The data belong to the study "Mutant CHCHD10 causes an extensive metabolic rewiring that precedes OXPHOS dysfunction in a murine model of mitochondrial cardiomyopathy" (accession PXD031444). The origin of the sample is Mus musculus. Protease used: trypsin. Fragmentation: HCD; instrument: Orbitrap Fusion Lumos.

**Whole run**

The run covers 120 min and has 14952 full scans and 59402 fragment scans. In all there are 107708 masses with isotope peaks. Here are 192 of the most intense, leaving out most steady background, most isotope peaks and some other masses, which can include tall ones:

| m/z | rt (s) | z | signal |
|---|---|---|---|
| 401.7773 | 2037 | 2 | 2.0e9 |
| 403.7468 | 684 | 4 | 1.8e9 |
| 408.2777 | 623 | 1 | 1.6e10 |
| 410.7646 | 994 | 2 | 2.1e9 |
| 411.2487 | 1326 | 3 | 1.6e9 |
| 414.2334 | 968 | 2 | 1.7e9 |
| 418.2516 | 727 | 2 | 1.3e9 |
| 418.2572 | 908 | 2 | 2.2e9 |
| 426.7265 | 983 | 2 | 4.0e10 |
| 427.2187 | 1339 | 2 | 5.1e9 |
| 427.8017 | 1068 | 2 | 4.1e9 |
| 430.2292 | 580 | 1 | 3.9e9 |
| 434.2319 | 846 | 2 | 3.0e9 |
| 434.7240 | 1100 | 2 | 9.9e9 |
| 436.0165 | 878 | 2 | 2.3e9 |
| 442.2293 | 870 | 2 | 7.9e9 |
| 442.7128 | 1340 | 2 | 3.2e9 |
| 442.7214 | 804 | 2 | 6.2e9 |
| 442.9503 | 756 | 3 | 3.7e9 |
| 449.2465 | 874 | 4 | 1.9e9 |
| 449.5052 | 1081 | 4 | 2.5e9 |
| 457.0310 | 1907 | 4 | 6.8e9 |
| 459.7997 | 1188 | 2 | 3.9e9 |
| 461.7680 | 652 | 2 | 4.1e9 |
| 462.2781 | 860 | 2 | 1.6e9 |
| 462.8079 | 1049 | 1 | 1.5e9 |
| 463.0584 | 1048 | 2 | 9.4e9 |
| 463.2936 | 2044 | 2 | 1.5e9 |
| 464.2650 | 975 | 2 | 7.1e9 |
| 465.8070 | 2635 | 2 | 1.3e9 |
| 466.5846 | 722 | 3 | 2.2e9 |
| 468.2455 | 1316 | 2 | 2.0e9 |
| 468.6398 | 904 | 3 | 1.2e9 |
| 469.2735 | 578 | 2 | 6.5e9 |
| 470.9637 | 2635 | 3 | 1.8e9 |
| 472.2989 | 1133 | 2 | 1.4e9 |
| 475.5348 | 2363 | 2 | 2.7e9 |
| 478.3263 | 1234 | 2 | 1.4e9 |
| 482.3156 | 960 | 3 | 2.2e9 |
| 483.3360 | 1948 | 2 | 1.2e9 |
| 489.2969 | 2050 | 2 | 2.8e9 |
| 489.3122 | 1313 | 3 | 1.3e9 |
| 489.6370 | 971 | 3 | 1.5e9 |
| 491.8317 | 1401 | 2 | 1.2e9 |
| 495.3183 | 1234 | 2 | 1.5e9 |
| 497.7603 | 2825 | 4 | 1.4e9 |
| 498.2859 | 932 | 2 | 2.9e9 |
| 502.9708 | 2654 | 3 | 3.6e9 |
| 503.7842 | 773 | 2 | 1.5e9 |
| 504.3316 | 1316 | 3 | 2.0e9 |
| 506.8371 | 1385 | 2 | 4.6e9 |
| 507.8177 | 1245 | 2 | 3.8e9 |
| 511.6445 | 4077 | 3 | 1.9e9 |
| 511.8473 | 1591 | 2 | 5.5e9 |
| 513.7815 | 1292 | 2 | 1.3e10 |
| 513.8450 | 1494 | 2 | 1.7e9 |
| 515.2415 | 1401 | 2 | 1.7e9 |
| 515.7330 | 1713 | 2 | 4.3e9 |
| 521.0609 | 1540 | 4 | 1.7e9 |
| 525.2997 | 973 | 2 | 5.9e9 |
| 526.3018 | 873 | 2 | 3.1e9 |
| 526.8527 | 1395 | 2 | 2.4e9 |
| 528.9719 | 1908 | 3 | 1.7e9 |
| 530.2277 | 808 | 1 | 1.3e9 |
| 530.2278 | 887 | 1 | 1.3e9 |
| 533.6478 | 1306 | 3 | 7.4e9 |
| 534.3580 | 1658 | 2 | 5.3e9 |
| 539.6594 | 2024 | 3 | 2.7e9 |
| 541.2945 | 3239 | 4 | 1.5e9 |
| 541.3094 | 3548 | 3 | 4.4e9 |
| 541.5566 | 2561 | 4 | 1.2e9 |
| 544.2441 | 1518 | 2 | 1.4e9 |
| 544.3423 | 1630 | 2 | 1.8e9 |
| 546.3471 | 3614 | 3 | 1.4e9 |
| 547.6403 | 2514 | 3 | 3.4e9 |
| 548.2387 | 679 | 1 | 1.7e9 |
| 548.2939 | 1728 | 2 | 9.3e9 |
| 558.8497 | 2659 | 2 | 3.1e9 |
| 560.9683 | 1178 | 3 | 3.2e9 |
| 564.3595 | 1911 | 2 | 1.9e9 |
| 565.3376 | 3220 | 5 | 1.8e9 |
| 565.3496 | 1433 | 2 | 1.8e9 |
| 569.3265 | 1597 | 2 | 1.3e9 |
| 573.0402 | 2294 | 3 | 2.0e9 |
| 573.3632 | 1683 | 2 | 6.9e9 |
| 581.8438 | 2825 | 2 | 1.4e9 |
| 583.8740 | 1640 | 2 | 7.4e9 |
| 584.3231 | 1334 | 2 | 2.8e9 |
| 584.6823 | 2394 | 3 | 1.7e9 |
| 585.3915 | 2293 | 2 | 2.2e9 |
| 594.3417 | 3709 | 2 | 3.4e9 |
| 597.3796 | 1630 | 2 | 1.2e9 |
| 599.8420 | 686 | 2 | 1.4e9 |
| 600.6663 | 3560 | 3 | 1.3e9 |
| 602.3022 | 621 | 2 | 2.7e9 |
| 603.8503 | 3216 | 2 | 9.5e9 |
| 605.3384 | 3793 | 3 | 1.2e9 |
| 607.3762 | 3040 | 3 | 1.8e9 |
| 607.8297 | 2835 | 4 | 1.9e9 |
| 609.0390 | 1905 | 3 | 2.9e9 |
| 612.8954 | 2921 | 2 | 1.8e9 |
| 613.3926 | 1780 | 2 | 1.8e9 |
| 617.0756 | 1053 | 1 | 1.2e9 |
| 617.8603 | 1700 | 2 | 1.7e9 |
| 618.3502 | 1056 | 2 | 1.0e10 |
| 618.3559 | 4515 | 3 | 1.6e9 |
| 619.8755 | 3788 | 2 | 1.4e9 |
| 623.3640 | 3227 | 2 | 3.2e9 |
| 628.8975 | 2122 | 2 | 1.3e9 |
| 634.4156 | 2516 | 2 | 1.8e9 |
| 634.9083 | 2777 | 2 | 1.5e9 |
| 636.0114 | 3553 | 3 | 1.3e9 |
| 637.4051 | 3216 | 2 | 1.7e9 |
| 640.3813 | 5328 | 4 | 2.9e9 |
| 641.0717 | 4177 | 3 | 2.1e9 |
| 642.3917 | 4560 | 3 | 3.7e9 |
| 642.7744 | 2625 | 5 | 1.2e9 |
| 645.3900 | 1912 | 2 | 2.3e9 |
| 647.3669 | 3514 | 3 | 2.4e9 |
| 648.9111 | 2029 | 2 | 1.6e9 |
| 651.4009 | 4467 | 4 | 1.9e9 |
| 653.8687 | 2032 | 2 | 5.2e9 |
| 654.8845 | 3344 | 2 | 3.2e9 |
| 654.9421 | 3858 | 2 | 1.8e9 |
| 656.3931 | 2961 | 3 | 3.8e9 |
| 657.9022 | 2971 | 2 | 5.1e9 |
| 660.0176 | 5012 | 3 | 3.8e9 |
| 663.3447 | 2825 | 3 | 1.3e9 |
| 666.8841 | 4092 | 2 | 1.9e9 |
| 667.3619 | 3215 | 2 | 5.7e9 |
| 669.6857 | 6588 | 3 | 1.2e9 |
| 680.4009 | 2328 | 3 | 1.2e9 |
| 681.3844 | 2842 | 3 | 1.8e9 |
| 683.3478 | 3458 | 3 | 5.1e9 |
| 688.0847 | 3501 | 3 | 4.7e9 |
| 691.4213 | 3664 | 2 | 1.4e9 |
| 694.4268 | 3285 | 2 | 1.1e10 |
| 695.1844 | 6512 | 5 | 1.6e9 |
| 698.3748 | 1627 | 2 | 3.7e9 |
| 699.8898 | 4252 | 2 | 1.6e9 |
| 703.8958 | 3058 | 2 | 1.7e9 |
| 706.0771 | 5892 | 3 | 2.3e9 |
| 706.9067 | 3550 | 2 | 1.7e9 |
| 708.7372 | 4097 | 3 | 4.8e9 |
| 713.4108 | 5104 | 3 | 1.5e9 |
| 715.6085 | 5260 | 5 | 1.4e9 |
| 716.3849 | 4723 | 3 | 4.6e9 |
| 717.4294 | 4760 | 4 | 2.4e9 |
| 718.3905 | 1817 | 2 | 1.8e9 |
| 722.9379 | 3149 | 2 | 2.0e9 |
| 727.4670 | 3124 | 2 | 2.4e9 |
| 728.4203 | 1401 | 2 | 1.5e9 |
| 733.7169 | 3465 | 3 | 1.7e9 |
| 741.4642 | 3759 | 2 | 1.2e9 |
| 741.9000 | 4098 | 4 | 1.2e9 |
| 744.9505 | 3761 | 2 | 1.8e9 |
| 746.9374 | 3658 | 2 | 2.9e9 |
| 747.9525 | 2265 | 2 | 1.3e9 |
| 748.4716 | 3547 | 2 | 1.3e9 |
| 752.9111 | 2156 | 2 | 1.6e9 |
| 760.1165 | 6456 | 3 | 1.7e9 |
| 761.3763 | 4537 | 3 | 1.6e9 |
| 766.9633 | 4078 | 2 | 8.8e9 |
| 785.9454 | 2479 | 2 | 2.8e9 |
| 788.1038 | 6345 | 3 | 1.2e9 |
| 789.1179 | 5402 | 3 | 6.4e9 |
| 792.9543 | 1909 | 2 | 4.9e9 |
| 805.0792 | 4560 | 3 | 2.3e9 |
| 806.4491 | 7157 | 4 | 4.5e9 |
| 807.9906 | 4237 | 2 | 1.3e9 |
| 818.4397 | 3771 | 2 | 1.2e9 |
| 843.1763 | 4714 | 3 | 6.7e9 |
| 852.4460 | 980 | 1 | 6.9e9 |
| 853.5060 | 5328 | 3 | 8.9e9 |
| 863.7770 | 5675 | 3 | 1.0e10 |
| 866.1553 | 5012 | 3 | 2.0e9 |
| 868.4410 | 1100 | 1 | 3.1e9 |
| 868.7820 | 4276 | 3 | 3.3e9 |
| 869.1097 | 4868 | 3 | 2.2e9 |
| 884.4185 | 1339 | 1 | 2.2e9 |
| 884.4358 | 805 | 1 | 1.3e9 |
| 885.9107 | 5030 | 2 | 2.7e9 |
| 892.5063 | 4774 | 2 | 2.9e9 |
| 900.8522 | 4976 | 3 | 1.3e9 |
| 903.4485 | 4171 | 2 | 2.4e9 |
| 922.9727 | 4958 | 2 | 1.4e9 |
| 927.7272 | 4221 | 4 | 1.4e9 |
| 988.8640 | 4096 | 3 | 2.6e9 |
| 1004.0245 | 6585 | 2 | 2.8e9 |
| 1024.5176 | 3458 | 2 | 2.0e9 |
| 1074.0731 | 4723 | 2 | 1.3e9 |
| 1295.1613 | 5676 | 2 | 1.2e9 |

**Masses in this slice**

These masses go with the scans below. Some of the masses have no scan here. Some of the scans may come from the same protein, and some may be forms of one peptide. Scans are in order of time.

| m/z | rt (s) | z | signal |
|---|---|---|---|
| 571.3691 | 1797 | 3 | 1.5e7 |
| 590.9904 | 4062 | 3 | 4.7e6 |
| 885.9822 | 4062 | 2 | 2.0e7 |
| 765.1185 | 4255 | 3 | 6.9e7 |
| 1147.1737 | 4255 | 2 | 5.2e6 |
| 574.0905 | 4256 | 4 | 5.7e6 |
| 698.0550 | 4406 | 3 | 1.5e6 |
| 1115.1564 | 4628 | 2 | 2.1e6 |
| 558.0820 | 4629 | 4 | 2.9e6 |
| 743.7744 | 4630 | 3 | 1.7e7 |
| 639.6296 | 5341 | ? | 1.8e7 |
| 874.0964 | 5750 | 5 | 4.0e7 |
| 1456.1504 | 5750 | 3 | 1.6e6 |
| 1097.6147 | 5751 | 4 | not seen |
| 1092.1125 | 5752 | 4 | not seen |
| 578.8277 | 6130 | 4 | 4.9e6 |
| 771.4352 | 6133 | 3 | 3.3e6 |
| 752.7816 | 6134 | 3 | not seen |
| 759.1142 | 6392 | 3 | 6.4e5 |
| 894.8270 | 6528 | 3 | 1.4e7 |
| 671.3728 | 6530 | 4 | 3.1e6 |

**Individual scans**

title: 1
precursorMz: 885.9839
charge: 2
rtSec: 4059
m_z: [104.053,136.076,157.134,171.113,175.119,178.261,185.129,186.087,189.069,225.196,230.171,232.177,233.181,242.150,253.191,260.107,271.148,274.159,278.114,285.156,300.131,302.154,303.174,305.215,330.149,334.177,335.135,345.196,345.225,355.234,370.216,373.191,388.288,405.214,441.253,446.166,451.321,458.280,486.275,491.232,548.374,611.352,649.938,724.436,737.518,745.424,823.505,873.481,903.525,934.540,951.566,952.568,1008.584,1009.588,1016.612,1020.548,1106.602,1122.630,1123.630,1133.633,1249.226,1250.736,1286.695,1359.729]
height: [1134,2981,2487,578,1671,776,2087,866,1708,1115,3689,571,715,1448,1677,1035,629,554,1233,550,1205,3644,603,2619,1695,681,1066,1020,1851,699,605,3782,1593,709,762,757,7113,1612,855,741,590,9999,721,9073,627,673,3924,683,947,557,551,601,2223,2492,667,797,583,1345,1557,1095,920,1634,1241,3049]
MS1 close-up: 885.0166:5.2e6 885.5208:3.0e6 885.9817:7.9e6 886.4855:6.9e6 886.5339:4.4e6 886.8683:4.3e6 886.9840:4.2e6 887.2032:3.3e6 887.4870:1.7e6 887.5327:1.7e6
Peak assignments: 451.32 y(1)+, 611.35 y(2)+, 724.44 y(3)+, 823.51 y(4)+, 951.57 y(5)+, 1008.58 y(6)+, 1122.63 y(7)+, 185.13 b(2)+, 373.19 b(4)+, 486.28 b(5)+, 934.54 y(5)-NH3+, 157.13 a(2)+, 345.20 a(4)+, 458.28 a(5)+, 171.11 int(GL), 186.09 int(GQ), 189.07 int(MG), 278.11 int(YN), 285.16 int(GQV), 300.13 int(NGQ), 302.15 int(LMG), 334.18 int(GLY), 335.14 int(YNG), 104.05 immonium M, 136.08 immonium Y, 305.22 whole tag, 952.57 y(5)+ isotope, 1009.59 y(6)+ isotope, 1123.63 y(7)+ isotope
ID: ALMGLYNGQVLC(+57.02)K(+304.21), high, 98%
Protein: Trifunctional enzyme subunit alpha, mitochondrial (Hadha, Q8BMS1)

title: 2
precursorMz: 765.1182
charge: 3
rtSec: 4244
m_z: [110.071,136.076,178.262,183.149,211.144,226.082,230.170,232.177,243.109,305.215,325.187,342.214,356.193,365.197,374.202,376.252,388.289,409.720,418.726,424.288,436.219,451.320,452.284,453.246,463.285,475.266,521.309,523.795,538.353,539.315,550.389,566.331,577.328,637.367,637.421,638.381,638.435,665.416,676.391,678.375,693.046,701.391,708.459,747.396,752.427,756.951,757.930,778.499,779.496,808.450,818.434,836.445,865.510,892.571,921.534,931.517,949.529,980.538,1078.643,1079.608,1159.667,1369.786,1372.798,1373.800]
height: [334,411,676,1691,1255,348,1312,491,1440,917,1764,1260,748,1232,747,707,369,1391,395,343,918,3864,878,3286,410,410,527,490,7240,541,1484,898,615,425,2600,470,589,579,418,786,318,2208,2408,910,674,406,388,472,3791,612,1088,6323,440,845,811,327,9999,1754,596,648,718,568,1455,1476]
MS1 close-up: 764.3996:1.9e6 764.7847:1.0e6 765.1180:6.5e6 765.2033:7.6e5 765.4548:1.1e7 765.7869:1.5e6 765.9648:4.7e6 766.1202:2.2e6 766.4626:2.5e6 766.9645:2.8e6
Peak assignments: 451.32 y(1)+, 538.35 y(2)+, 637.42 y(3)+, 708.46 y(4)+, 779.50 y(5)+, 376.25 b(1)+, 463.29 b(2)+, 577.33 b(3)+, 678.38 b(4)+, 836.45 b(6)+, 949.53 b(7)+, 1159.67 b(9)+, 747.40 b(5)-H2O+, 818.43 b(6)-H2O+, 931.52 b(7)-H2O+, 808.45 a(6)+, 921.53 a(7)+, 183.15 int(LP-CO), 211.14 int(LP), 243.11 int(NQ), 325.19 int(PIN), 356.19 int(INQ), 453.25 int(PINQ), 566.33 int(PINQI), 637.37 int(PINQIA), 305.22 whole tag
ID: (+304.21)-ASNTSALPINQIAAVSK(+304.21), high, 99%
Protein: Trifunctional enzyme subunit alpha, mitochondrial (Hadha, Q8BMS1)

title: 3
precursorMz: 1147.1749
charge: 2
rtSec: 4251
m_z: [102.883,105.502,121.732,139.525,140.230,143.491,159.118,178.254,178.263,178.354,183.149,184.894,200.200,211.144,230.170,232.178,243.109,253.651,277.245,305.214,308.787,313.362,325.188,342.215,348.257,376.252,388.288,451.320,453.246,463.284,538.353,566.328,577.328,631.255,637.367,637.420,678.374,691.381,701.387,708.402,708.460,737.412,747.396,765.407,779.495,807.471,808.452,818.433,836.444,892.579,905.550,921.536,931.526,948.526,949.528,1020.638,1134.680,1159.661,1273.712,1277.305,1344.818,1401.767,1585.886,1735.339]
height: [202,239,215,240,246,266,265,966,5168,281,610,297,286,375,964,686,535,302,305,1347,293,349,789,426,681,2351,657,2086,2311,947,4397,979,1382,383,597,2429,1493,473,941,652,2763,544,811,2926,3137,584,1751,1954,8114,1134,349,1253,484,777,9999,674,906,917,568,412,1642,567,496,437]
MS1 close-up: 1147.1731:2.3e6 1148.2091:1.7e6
The same neutral mass as scan 2, at another charge and at about the same time. The peaks in common include scan 2's b(6)+, b(7)+, b(9)+, y(1)+, y(2)+, y(3)+, y(4)+ and y(5)+.
Peak assignments: 451.32 y(1)+, 538.35 y(2)+, 637.42 y(3)+, 708.46 y(4)+, 779.50 y(5)+, 892.58 y(6)+, 1020.64 y(7)+, 1134.68 y(8)+, 1344.82 y(10)+, 376.25 b(1)+, 463.28 b(2)+, 577.33 b(3)+, 678.37 b(4)+, 765.41 b(5)+, 836.44 b(6)+, 949.53 b(7)+, 1159.66 b(9)+, 1273.71 b(10)+, 1401.77 b(11)+, 1585.89 b(13)+, 747.40 b(5)-H2O+, 818.43 b(6)-H2O+, 931.53 b(7)-H2O+, 348.26 a(1)+, 737.41 a(5)+, 808.45 a(6)+, 921.54 a(7)+, 183.15 int(LP-CO), 211.14 int(LP), 243.11 int(NQ), 325.19 int(PIN), 453.25 int(PINQ), 566.33 int(PINQI), 637.37 int(PINQIA), 305.21 whole tag
ID: (+304.21)-ASNTSALPINQIAAVSK(+304.21), high, 99%
Protein: Trifunctional enzyme subunit alpha, mitochondrial (Hadha, Q8BMS1)

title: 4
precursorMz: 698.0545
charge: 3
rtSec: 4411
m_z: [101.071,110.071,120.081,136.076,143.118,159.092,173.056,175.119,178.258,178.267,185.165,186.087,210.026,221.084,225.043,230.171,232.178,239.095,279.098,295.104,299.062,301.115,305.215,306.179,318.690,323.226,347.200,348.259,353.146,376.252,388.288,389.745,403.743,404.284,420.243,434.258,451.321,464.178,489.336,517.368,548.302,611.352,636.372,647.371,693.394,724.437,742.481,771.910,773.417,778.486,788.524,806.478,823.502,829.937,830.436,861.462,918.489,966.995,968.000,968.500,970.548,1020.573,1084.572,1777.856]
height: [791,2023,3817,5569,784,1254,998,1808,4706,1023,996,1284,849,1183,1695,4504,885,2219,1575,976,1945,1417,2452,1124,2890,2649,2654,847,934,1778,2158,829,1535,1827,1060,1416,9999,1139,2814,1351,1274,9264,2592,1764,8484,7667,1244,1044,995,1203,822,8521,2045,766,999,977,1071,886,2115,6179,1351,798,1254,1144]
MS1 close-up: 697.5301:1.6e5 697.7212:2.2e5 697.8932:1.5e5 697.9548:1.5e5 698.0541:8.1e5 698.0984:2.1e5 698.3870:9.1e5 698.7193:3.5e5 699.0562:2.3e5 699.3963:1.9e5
Against scan 1, the neutral mass is about 321.19 Da heavier. Shared peaks include that scan's y(1)+, y(2)+, y(3)+ and y(4)+.
Peak assignments: 451.32 y(1)+, 611.35 y(2)+, 306.18 y(2)++, 724.44 y(3)+, 823.50 y(4)+, 376.25 b(1)+, 489.34 b(2)+, 636.37 b(3)+, 693.39 b(4)+, 806.48 b(5)+, 1084.57 b(7)+, 403.74 y(4)-NH3++, 742.48 b(5)-CH4SO+, 1020.57 b(7)-CH4SO+, 348.26 a(1)+, 778.49 a(5)+, 173.06 int(N(+0.98)G), 186.09 int(GQ), 279.10 int(YN(+0.98)), 301.12 int(N(+0.98)GQ), 464.18 int(YN(+0.98)GQ), 101.07 immonium Q, 136.08 immonium Y, 305.22 whole tag
ID: (+304.21)-ALM(+15.99)GLYN(+0.98)GQVLC(+57.02)K(+304.21), high, 98%
Protein: Trifunctional enzyme subunit alpha, mitochondrial (Hadha, Q8BMS1)

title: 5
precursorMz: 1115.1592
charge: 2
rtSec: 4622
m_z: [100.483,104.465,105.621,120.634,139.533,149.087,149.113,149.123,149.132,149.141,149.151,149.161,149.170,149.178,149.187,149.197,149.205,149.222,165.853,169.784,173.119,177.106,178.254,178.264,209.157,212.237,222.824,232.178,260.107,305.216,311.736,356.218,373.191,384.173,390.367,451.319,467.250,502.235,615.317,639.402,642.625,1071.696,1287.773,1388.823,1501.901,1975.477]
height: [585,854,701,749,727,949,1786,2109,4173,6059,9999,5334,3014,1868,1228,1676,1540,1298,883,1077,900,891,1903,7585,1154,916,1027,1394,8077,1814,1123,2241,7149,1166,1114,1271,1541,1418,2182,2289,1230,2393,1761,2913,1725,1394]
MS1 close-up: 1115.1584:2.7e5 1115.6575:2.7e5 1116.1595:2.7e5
Peak assignments: 451.32 y(1)+, 639.40 y(3)+, 1071.70 y(4)+, 1287.77 y(6)+, 1388.82 y(7)+, 1501.90 y(8)+, 260.11 b(2)+, 373.19 b(3)+, 615.32 b(5)+, 356.22 int(LLE), 305.22 whole tag
ID: MQLLEIITTDK(+304.21)TSK(+304.21), high, 99%
Protein: Trifunctional enzyme subunit alpha, mitochondrial (Hadha, Q8BMS1)

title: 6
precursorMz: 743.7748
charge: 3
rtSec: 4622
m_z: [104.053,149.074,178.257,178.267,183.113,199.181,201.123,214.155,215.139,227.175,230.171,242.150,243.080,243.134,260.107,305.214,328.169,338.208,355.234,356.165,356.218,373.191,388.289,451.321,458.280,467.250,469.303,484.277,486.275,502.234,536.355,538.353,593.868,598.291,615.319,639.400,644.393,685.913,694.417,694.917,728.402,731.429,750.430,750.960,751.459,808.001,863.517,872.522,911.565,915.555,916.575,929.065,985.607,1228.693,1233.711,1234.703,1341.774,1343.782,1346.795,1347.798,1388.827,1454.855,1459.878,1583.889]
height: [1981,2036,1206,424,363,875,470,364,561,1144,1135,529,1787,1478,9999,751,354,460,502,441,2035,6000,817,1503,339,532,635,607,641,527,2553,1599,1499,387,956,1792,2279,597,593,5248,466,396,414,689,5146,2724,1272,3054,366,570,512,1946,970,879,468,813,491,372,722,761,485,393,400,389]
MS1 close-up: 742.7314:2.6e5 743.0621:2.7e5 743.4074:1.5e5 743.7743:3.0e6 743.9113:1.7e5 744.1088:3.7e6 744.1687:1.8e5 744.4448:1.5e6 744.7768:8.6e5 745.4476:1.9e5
The same neutral mass as scan 5, at another charge and at about the same time. The peaks in common include scan 5's b(2)+, b(3)+, b(5)+, y(1)+, y(3)+ and y(7)+.
Peak assignments: 451.32 y(1)+, 538.35 y(2)+, 639.40 y(3)+, 536.36 y(4)++, 593.87 y(5)++, 644.39 y(6)++, 1388.83 y(7)+, 694.92 y(7)++, 751.46 y(8)++, 808.00 y(9)++, 872.52 y(10)++, 929.07 y(11)++, 985.61 y(12)++, 260.11 b(2)+, 373.19 b(3)+, 486.28 b(4)+, 615.32 b(5)+, 728.40 b(6)+, 685.91 y(7)-H2O++, 863.52 y(10)-H2O++, 243.08 b(2)-NH3+, 356.17 b(3)-NH3+, 598.29 b(5)-NH3+, 458.28 a(4)+, 199.18 int(LL-CO), 214.16 int(QL-CO), 215.14 int(IT), 227.18 int(LL), 242.15 int(QL), 243.13 int(LE), 338.21 int(LLE-H2O), 355.23 int(QLL), 356.22 int(LLE), 469.30 int(LLEI), 484.28 int(QLLE), 750.43 int(TTDK(+304.21)), 104.05 immonium M, 305.21 whole tag
ID: MQLLEIITTDK(+304.21)TSK(+304.21), high, 99%
Protein: Trifunctional enzyme subunit alpha, mitochondrial (Hadha, Q8BMS1)

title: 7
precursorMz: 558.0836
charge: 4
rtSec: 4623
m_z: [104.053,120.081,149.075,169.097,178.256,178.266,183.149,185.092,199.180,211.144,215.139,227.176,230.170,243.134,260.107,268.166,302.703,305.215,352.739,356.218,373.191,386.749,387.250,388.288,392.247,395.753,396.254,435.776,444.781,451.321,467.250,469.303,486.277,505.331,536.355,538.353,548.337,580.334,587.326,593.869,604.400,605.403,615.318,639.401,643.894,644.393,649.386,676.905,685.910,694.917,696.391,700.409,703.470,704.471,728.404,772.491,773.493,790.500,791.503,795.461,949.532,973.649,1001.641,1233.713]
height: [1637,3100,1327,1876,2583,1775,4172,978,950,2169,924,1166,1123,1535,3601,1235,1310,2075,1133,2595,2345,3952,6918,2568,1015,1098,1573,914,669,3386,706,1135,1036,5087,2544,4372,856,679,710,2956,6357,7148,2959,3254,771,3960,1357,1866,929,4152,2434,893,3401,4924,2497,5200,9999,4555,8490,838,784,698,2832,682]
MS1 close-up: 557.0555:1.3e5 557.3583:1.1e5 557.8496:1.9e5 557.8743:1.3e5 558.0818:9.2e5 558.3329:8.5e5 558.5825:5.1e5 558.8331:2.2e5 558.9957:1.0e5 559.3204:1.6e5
The same neutral mass as scan 5, at another charge and at about the same time. The peaks in common include scan 5's b(2)+, b(3)+, b(5)+, y(1)+ and y(3)+.
Peak assignments: 451.32 y(1)+, 538.35 y(2)+, 639.40 y(3)+, 536.36 y(4)++, 593.87 y(5)++, 644.39 y(6)++, 694.92 y(7)++, 260.11 b(2)+, 373.19 b(3)+, 486.28 b(4)+, 615.32 b(5)+, 728.40 b(6)+, 685.91 y(7)-H2O++, 587.33 a(5)+, 700.41 a(6)+, 356.22 int(LLE), 469.30 int(LLEI), 649.39 int(TDK(+304.21)), 104.05 immonium M, 305.22 whole tag
ID: MQLLEIITTDK(+304.21)TSK(+304.21), high, 99%
Protein: Trifunctional enzyme subunit alpha, mitochondrial (Hadha, Q8BMS1)

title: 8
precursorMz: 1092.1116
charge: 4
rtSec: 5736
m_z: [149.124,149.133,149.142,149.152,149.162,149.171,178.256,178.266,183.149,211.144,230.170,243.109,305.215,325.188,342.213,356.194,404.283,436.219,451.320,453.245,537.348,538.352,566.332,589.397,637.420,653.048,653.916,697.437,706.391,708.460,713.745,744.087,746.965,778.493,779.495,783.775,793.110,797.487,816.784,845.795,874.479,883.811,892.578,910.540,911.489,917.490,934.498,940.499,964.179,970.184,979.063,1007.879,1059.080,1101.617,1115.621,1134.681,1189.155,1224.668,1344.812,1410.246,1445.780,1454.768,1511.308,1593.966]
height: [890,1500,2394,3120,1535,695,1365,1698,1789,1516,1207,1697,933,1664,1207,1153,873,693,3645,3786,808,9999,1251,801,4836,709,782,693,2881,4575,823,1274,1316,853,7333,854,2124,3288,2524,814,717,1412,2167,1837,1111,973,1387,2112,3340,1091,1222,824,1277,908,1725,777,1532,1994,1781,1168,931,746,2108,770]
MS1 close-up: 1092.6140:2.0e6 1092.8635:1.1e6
Relative to scan 3, this peptide measures about 2072.08 Da heavier. The peaks in common include that scan's y(1)+, y(2)+, y(3)+, y(4)+, y(5)+, y(6)+, y(8)+ and y(10)+.
Peak assignments: 451.32 y(1)+, 538.35 y(2)+, 637.42 y(3)+, 708.46 y(4)+, 779.50 y(5)+, 892.58 y(6)+, 1134.68 y(8)+, 1344.81 y(10)+, 404.28 b(1)+, 589.40 b(5)++, 653.92 b(6)++, 697.44 b(7)++, 746.97 b(8)++, 1593.97 b(9)+, 797.49 b(9)++, 910.54 b(11)++, 979.06 b(12)++, 653.05 b(12)+++, 1059.08 b(13)++, 706.39 b(13)+++, 1115.62 b(14)++, 744.09 b(14)+++, 1189.16 b(15)++, 793.11 b(15)+++, 1224.67 b(16)++, 816.78 b(16)+++, 845.80 b(17)+++, 883.81 b(18)+++, 917.49 b(19)+++, 1454.77 b(21)++, 970.18 b(21)+++, 1511.31 b(22)++, 1007.88 b(22)+++, 1410.25 b(20)-H2O++, 1445.78 b(21)-H2O++, 183.15 int(LP-CO), 211.14 int(LP), 243.11 int(NQ), 325.19 int(PIN), 356.19 int(INQ), 453.25 int(PINQ), 566.33 int(PINQI), 305.22 whole tag
ID: (+304.21)-VLK(+304.21)EVESVTPEHC(+57.02)IFASNTSALPINQIAAVSK(+304.21), high, 99%
Protein: Trifunctional enzyme subunit alpha, mitochondrial (Hadha, Q8BMS1)

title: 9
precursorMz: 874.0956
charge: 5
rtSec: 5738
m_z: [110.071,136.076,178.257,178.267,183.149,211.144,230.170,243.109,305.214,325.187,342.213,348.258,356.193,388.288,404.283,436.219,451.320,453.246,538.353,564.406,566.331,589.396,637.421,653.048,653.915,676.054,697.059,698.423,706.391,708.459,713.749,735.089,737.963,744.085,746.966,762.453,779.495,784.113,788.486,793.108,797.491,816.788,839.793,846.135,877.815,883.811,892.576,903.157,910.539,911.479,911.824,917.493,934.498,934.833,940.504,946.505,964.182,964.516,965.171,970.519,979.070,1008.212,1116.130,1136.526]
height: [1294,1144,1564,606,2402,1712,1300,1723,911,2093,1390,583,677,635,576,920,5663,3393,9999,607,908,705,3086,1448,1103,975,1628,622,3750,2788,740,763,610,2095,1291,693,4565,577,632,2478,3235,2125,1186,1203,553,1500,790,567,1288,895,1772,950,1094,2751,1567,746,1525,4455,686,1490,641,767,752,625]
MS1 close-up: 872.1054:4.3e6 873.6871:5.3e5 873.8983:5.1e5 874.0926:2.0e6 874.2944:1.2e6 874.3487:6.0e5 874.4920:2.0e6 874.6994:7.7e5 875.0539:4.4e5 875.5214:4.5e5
Peak assignments: 451.32 y(1)+, 538.35 y(2)+, 637.42 y(3)+, 708.46 y(4)+, 779.50 y(5)+, 892.58 y(6)+, 404.28 b(1)+, 589.40 b(5)++, 653.92 b(6)++, 746.97 b(8)++, 797.49 b(9)++, 910.54 b(11)++, 979.07 b(12)++, 653.05 b(12)+++, 706.39 b(13)+++, 744.09 b(14)+++, 793.11 b(15)+++, 816.79 b(16)+++, 883.81 b(18)+++, 917.49 b(19)+++, 946.51 b(20)+++, 737.96 b(8)-H2O++, 788.49 b(9)-H2O++, 183.15 int(LP-CO), 211.14 int(LP), 243.11 int(NQ), 325.19 int(PIN), 356.19 int(INQ), 453.25 int(PINQ), 566.33 int(PINQI), 110.07 immonium H, 305.21 whole tag
ID: (+304.21)-VLK(+304.21)EVESVTPEHC(+57.02)IFASNTSALPINQIAAVSK(+304.21) selected as M+1, fairly high, 95%
Protein: Trifunctional enzyme subunit alpha, mitochondrial (Hadha, Q8BMS1)

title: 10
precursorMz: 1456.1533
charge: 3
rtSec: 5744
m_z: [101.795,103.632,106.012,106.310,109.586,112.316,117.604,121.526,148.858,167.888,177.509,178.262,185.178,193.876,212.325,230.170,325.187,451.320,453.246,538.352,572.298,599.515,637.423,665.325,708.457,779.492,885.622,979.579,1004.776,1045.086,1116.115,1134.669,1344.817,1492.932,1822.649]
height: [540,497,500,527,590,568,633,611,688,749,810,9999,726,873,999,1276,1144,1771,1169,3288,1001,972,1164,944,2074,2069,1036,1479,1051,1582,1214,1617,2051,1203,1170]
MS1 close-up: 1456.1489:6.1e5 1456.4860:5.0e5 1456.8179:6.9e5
Peak assignments: 451.32 y(1)+, 538.35 y(2)+, 637.42 y(3)+, 708.46 y(4)+, 779.49 y(5)+, 1134.67 y(8)+, 1344.82 y(10)+, 1492.93 b(8)+, 325.19 int(PIN), 453.25 int(PINQ)
ID: (+304.21)-VLK(+304.21)EVESVTPEHC(+57.02)IFASNTSALPINQIAAVSK(+304.21) selected as M+1, fairly high, 85%
Protein: Trifunctional enzyme subunit alpha, mitochondrial (Hadha, Q8BMS1)

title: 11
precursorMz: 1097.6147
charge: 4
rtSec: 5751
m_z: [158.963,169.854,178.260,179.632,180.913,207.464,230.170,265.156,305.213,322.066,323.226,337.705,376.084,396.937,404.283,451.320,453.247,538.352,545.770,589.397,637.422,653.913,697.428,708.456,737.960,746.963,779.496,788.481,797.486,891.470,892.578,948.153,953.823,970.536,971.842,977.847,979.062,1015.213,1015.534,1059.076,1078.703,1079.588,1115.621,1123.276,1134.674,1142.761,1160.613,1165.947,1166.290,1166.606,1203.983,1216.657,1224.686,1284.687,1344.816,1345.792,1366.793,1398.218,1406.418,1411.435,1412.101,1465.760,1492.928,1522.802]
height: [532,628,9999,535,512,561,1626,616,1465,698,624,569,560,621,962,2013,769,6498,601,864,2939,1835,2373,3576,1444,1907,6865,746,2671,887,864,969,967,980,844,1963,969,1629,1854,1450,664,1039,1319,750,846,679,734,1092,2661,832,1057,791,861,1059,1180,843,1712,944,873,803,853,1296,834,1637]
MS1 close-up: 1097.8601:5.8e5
Peak assignments: no ion series assigned
ID: no confident match

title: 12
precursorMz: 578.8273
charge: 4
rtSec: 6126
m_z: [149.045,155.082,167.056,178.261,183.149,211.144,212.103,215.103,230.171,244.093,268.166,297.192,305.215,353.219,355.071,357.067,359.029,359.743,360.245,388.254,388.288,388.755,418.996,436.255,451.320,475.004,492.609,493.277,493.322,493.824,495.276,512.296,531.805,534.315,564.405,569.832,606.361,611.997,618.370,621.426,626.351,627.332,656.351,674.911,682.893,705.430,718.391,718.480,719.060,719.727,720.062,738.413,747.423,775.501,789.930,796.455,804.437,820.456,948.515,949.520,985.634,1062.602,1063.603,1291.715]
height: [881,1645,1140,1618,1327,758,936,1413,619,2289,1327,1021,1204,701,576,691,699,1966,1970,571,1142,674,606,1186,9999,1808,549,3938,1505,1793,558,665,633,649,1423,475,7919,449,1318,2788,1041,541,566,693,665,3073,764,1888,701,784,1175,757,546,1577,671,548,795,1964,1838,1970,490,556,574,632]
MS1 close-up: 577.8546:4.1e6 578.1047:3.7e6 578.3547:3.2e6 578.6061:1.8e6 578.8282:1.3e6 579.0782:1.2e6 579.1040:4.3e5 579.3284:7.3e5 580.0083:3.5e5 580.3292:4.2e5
Peak assignments: 451.32 y(1)+, 564.41 y(2)+, 621.43 y(3)+, 718.48 y(4)+, 359.74 y(4)++, 775.50 y(5)+, 388.25 y(5)++, 985.63 y(7)+, 493.32 y(7)++, 626.35 y(9)++, 682.89 y(10)++, 804.44 y(12)++, 436.26 b(1)+, 493.28 b(2)+, 606.36 b(3)+, 705.43 b(4)+, 820.46 b(5)+, 948.52 b(6)+, 738.41 y(11)-NH3++, 155.08 int(GP), 183.15 int(PL-CO), 211.14 int(PL), 212.10 int(GPG), 215.10 int(VD), 244.09 int(DQ), 268.17 int(PLG), 305.22 whole tag, 493.82 y(7)++ isotope, 949.52 b(6)+ isotope
ID: (+304.21)-MGLVDQLVEPLGPGIK(+304.21) plus a calcium ion in place of two protons (+37.947 Da), site not determined, fairly high, 90%
Protein: Trifunctional enzyme subunit alpha, mitochondrial (Hadha, Q8BMS1)

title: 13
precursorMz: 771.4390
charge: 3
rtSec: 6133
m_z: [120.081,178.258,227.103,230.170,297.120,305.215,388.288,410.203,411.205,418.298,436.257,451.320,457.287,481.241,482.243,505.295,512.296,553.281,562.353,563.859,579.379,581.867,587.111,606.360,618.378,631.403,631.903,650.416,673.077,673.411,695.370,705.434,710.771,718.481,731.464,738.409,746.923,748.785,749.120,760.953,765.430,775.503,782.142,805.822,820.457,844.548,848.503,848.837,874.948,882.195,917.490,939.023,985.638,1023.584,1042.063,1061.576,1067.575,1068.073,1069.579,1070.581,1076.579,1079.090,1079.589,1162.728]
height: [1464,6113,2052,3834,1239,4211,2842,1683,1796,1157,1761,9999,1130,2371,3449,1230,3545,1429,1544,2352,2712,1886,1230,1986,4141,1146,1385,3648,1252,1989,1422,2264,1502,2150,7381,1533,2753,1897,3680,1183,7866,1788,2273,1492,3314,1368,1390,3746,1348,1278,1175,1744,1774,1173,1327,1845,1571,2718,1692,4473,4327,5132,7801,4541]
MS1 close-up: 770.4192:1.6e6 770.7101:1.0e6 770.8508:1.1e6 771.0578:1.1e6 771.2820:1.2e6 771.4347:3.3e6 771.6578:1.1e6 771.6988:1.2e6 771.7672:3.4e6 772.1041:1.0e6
The same neutral mass as scan 12, in a different charge state and at about the same time. A modification may sit on another residue here, which would move the fragments between the two sites. Shared peaks include scan 12's b(1)+, b(3)+, b(4)+, b(5)+, y(1)+, y(4)+, y(5)+ and y(7)+.
Peak assignments: 451.32 y(1)+, 718.48 y(4)+, 775.50 y(5)+, 985.64 y(7)+, 746.92 y(11)++, 939.02 y(15)++, 436.26 b(1)+, 606.36 b(3)+, 705.43 b(4)+, 820.46 b(5)+, 738.41 y(11)-NH3++, 765.43 prec-H2O+++, 305.22 whole tag
ID: (+304.21)-MGLVDQLVEPLGPGIK(+304.21) with a potassium ion in place of a proton (+37.956 Da); the site is not settled, fairly high, 90%
Protein: Trifunctional enzyme subunit alpha, mitochondrial (Hadha, Q8BMS1)

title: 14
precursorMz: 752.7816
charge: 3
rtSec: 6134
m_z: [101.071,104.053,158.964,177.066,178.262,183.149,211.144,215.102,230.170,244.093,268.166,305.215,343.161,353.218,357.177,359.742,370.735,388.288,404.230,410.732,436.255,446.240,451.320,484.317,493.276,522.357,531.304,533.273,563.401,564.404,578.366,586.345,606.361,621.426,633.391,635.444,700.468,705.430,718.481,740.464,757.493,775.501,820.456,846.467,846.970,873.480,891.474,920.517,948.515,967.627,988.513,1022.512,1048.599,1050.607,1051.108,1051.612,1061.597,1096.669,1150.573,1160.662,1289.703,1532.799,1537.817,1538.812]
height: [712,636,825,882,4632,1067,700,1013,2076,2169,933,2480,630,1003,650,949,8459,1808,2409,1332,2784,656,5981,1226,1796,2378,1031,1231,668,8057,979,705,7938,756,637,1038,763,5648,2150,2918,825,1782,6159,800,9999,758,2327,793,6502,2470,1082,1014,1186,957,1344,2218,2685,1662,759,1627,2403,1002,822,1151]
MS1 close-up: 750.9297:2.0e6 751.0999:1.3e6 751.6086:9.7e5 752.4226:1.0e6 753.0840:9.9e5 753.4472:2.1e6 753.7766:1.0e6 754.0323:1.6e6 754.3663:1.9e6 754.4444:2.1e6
Peak assignments: no ion series assigned
ID: none found

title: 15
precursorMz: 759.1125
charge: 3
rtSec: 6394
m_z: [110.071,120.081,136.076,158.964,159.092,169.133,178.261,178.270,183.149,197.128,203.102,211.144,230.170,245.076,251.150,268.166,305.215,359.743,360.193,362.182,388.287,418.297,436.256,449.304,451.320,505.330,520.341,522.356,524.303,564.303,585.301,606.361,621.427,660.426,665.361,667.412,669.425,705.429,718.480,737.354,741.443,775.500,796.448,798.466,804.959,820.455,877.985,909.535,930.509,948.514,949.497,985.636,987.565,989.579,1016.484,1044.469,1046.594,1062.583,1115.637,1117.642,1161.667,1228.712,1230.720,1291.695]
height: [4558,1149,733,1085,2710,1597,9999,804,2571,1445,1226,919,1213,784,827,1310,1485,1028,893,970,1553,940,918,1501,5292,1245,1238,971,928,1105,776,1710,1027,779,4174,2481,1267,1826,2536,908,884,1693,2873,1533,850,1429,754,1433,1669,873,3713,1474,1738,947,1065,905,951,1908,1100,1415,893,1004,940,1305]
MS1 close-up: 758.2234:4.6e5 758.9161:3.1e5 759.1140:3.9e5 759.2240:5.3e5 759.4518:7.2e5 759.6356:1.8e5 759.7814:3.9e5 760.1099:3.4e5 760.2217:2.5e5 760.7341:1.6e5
Compared with scan 12, this peptide measures about 36.96 Da lighter. The peaks in common include scan 12's b(4)+, b(5)+, y(1)+, y(3)+, y(4)+, y(4)++, y(5)+ and y(7)+.
Peak assignments: 451.32 y(1)+, 621.43 y(3)+, 718.48 y(4)+, 359.74 y(4)++, 775.50 y(5)+, 985.64 y(7)+, 436.26 b(1)+, 606.36 b(3)+, 705.43 b(4)+, 820.46 b(5)+, 949.50 b(6)+, 1062.58 b(7)+, 268.17 int(PLG), 305.22 whole tag
ID: (+304.21)-MGLVDQ(+0.98)LVEPLGPGIK(+304.21), high, 99%
Protein: Trifunctional enzyme subunit alpha, mitochondrial (Hadha, Q8BMS1)

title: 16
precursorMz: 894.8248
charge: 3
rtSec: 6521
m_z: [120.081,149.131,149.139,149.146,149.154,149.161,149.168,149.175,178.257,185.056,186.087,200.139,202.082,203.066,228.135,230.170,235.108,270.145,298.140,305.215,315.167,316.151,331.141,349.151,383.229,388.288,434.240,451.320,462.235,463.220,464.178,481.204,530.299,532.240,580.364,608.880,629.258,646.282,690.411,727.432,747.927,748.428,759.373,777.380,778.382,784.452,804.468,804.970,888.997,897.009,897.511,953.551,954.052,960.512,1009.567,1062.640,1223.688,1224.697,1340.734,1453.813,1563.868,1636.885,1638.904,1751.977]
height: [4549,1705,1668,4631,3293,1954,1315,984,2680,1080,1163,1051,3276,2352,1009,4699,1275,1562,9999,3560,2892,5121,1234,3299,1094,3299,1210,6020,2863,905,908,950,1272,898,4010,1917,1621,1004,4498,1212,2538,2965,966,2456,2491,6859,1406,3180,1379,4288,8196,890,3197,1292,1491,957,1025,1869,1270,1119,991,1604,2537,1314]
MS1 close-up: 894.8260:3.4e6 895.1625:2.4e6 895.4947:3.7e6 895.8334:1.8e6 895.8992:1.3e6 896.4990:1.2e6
Peak assignments: 451.32 y(1)+, 580.36 y(2)+, 727.43 y(3)+, 784.45 y(4)+, 608.88 y(5)++, 690.41 y(6)++, 747.93 y(7)++, 804.47 y(8)++, 897.01 y(10)++, 953.55 y(11)++, 203.07 b(2)+, 316.15 b(3)+, 463.22 b(4)+, 777.38 b(7)+, 185.06 b(2)-H2O+, 298.14 b(3)-H2O+, 532.24 b(5)-H2O+, 646.28 b(6)-H2O+, 759.37 b(7)-H2O+, 186.09 int(GQ), 200.14 int(NL-CO), 202.08 int(SN), 228.14 int(NL), 235.11 int(FS), 315.17 int(SNL), 331.14 int(FSN-H2O), 349.15 int(FSN), 462.24 int(IFSN), 120.08 immonium F, 305.22 whole tag, 748.43 y(7)++ isotope, 778.38 b(7)+ isotope, 897.51 y(10)++ isotope
ID: DSIFSNLIGQLDYK(+304.21)GFEK(+304.21), high, 99%
Protein: Trifunctional enzyme subunit alpha, mitochondrial (Hadha, Q8BMS1)

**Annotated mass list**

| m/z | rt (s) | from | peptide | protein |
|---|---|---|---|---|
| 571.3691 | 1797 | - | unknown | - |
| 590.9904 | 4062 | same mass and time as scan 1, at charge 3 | ALMGLYNGQVLC(+57.02)K(+304.21) | Hadha |
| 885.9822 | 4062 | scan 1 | ALMGLYNGQVLC(+57.02)K(+304.21) | Hadha |
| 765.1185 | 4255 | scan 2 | (+304.21)-ASNTSALPINQIAAVSK(+304.21) | Hadha |
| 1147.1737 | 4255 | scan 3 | (+304.21)-ASNTSALPINQIAAVSK(+304.21) | Hadha |
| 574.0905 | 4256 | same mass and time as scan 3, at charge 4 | (+304.21)-ASNTSALPINQIAAVSK(+304.21) | Hadha |
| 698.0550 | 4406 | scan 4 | (+304.21)-ALM(+15.99)GLYN(+0.98)GQVLC(+57.02)K(+304.21) | Hadha |
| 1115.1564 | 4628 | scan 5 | MQLLEIITTDK(+304.21)TSK(+304.21) | Hadha |
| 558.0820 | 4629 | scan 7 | MQLLEIITTDK(+304.21)TSK(+304.21) | Hadha |
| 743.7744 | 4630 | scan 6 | MQLLEIITTDK(+304.21)TSK(+304.21) | Hadha |
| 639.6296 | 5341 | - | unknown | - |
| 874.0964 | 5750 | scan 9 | (+304.21)-VLK(+304.21)EVESVTPEHC(+57.02)IFASNTSALPINQIAAVSK(+304.21) selected as M+1 | Hadha |
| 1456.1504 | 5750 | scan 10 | (+304.21)-VLK(+304.21)EVESVTPEHC(+57.02)IFASNTSALPINQIAAVSK(+304.21) selected as M+1 | Hadha |
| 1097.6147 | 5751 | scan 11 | unknown | - |
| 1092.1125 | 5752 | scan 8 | (+304.21)-VLK(+304.21)EVESVTPEHC(+57.02)IFASNTSALPINQIAAVSK(+304.21) | Hadha |
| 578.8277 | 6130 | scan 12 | (+304.21)-MGLVDQLVEPLGPGIK(+304.21), carrying a calcium ion in place of two protons (+37.947 Da) at an undetermined site | Hadha |
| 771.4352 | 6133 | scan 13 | (+304.21)-MGLVDQLVEPLGPGIK(+304.21) + a potassium ion in place of a proton (+37.956 Da) (site open) | Hadha |
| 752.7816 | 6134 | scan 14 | unknown | - |
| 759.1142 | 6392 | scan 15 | (+304.21)-MGLVDQ(+0.98)LVEPLGPGIK(+304.21) | Hadha |
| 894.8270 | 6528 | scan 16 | DSIFSNLIGQLDYK(+304.21)GFEK(+304.21) | Hadha |
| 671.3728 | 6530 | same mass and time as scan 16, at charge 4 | DSIFSNLIGQLDYK(+304.21)GFEK(+304.21) | Hadha |

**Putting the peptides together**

- Scans 1, 2, 3, 4, 5, 6, 7, 8, 9, 10, 12, 13, 15 and 16: 6 peptides of Trifunctional enzyme subunit alpha, mitochondrial (Hadha, Q8BMS1). These scans cover residues 215-230, 338-350, 423-440, 458-489 and 506-519 of its 763 residues.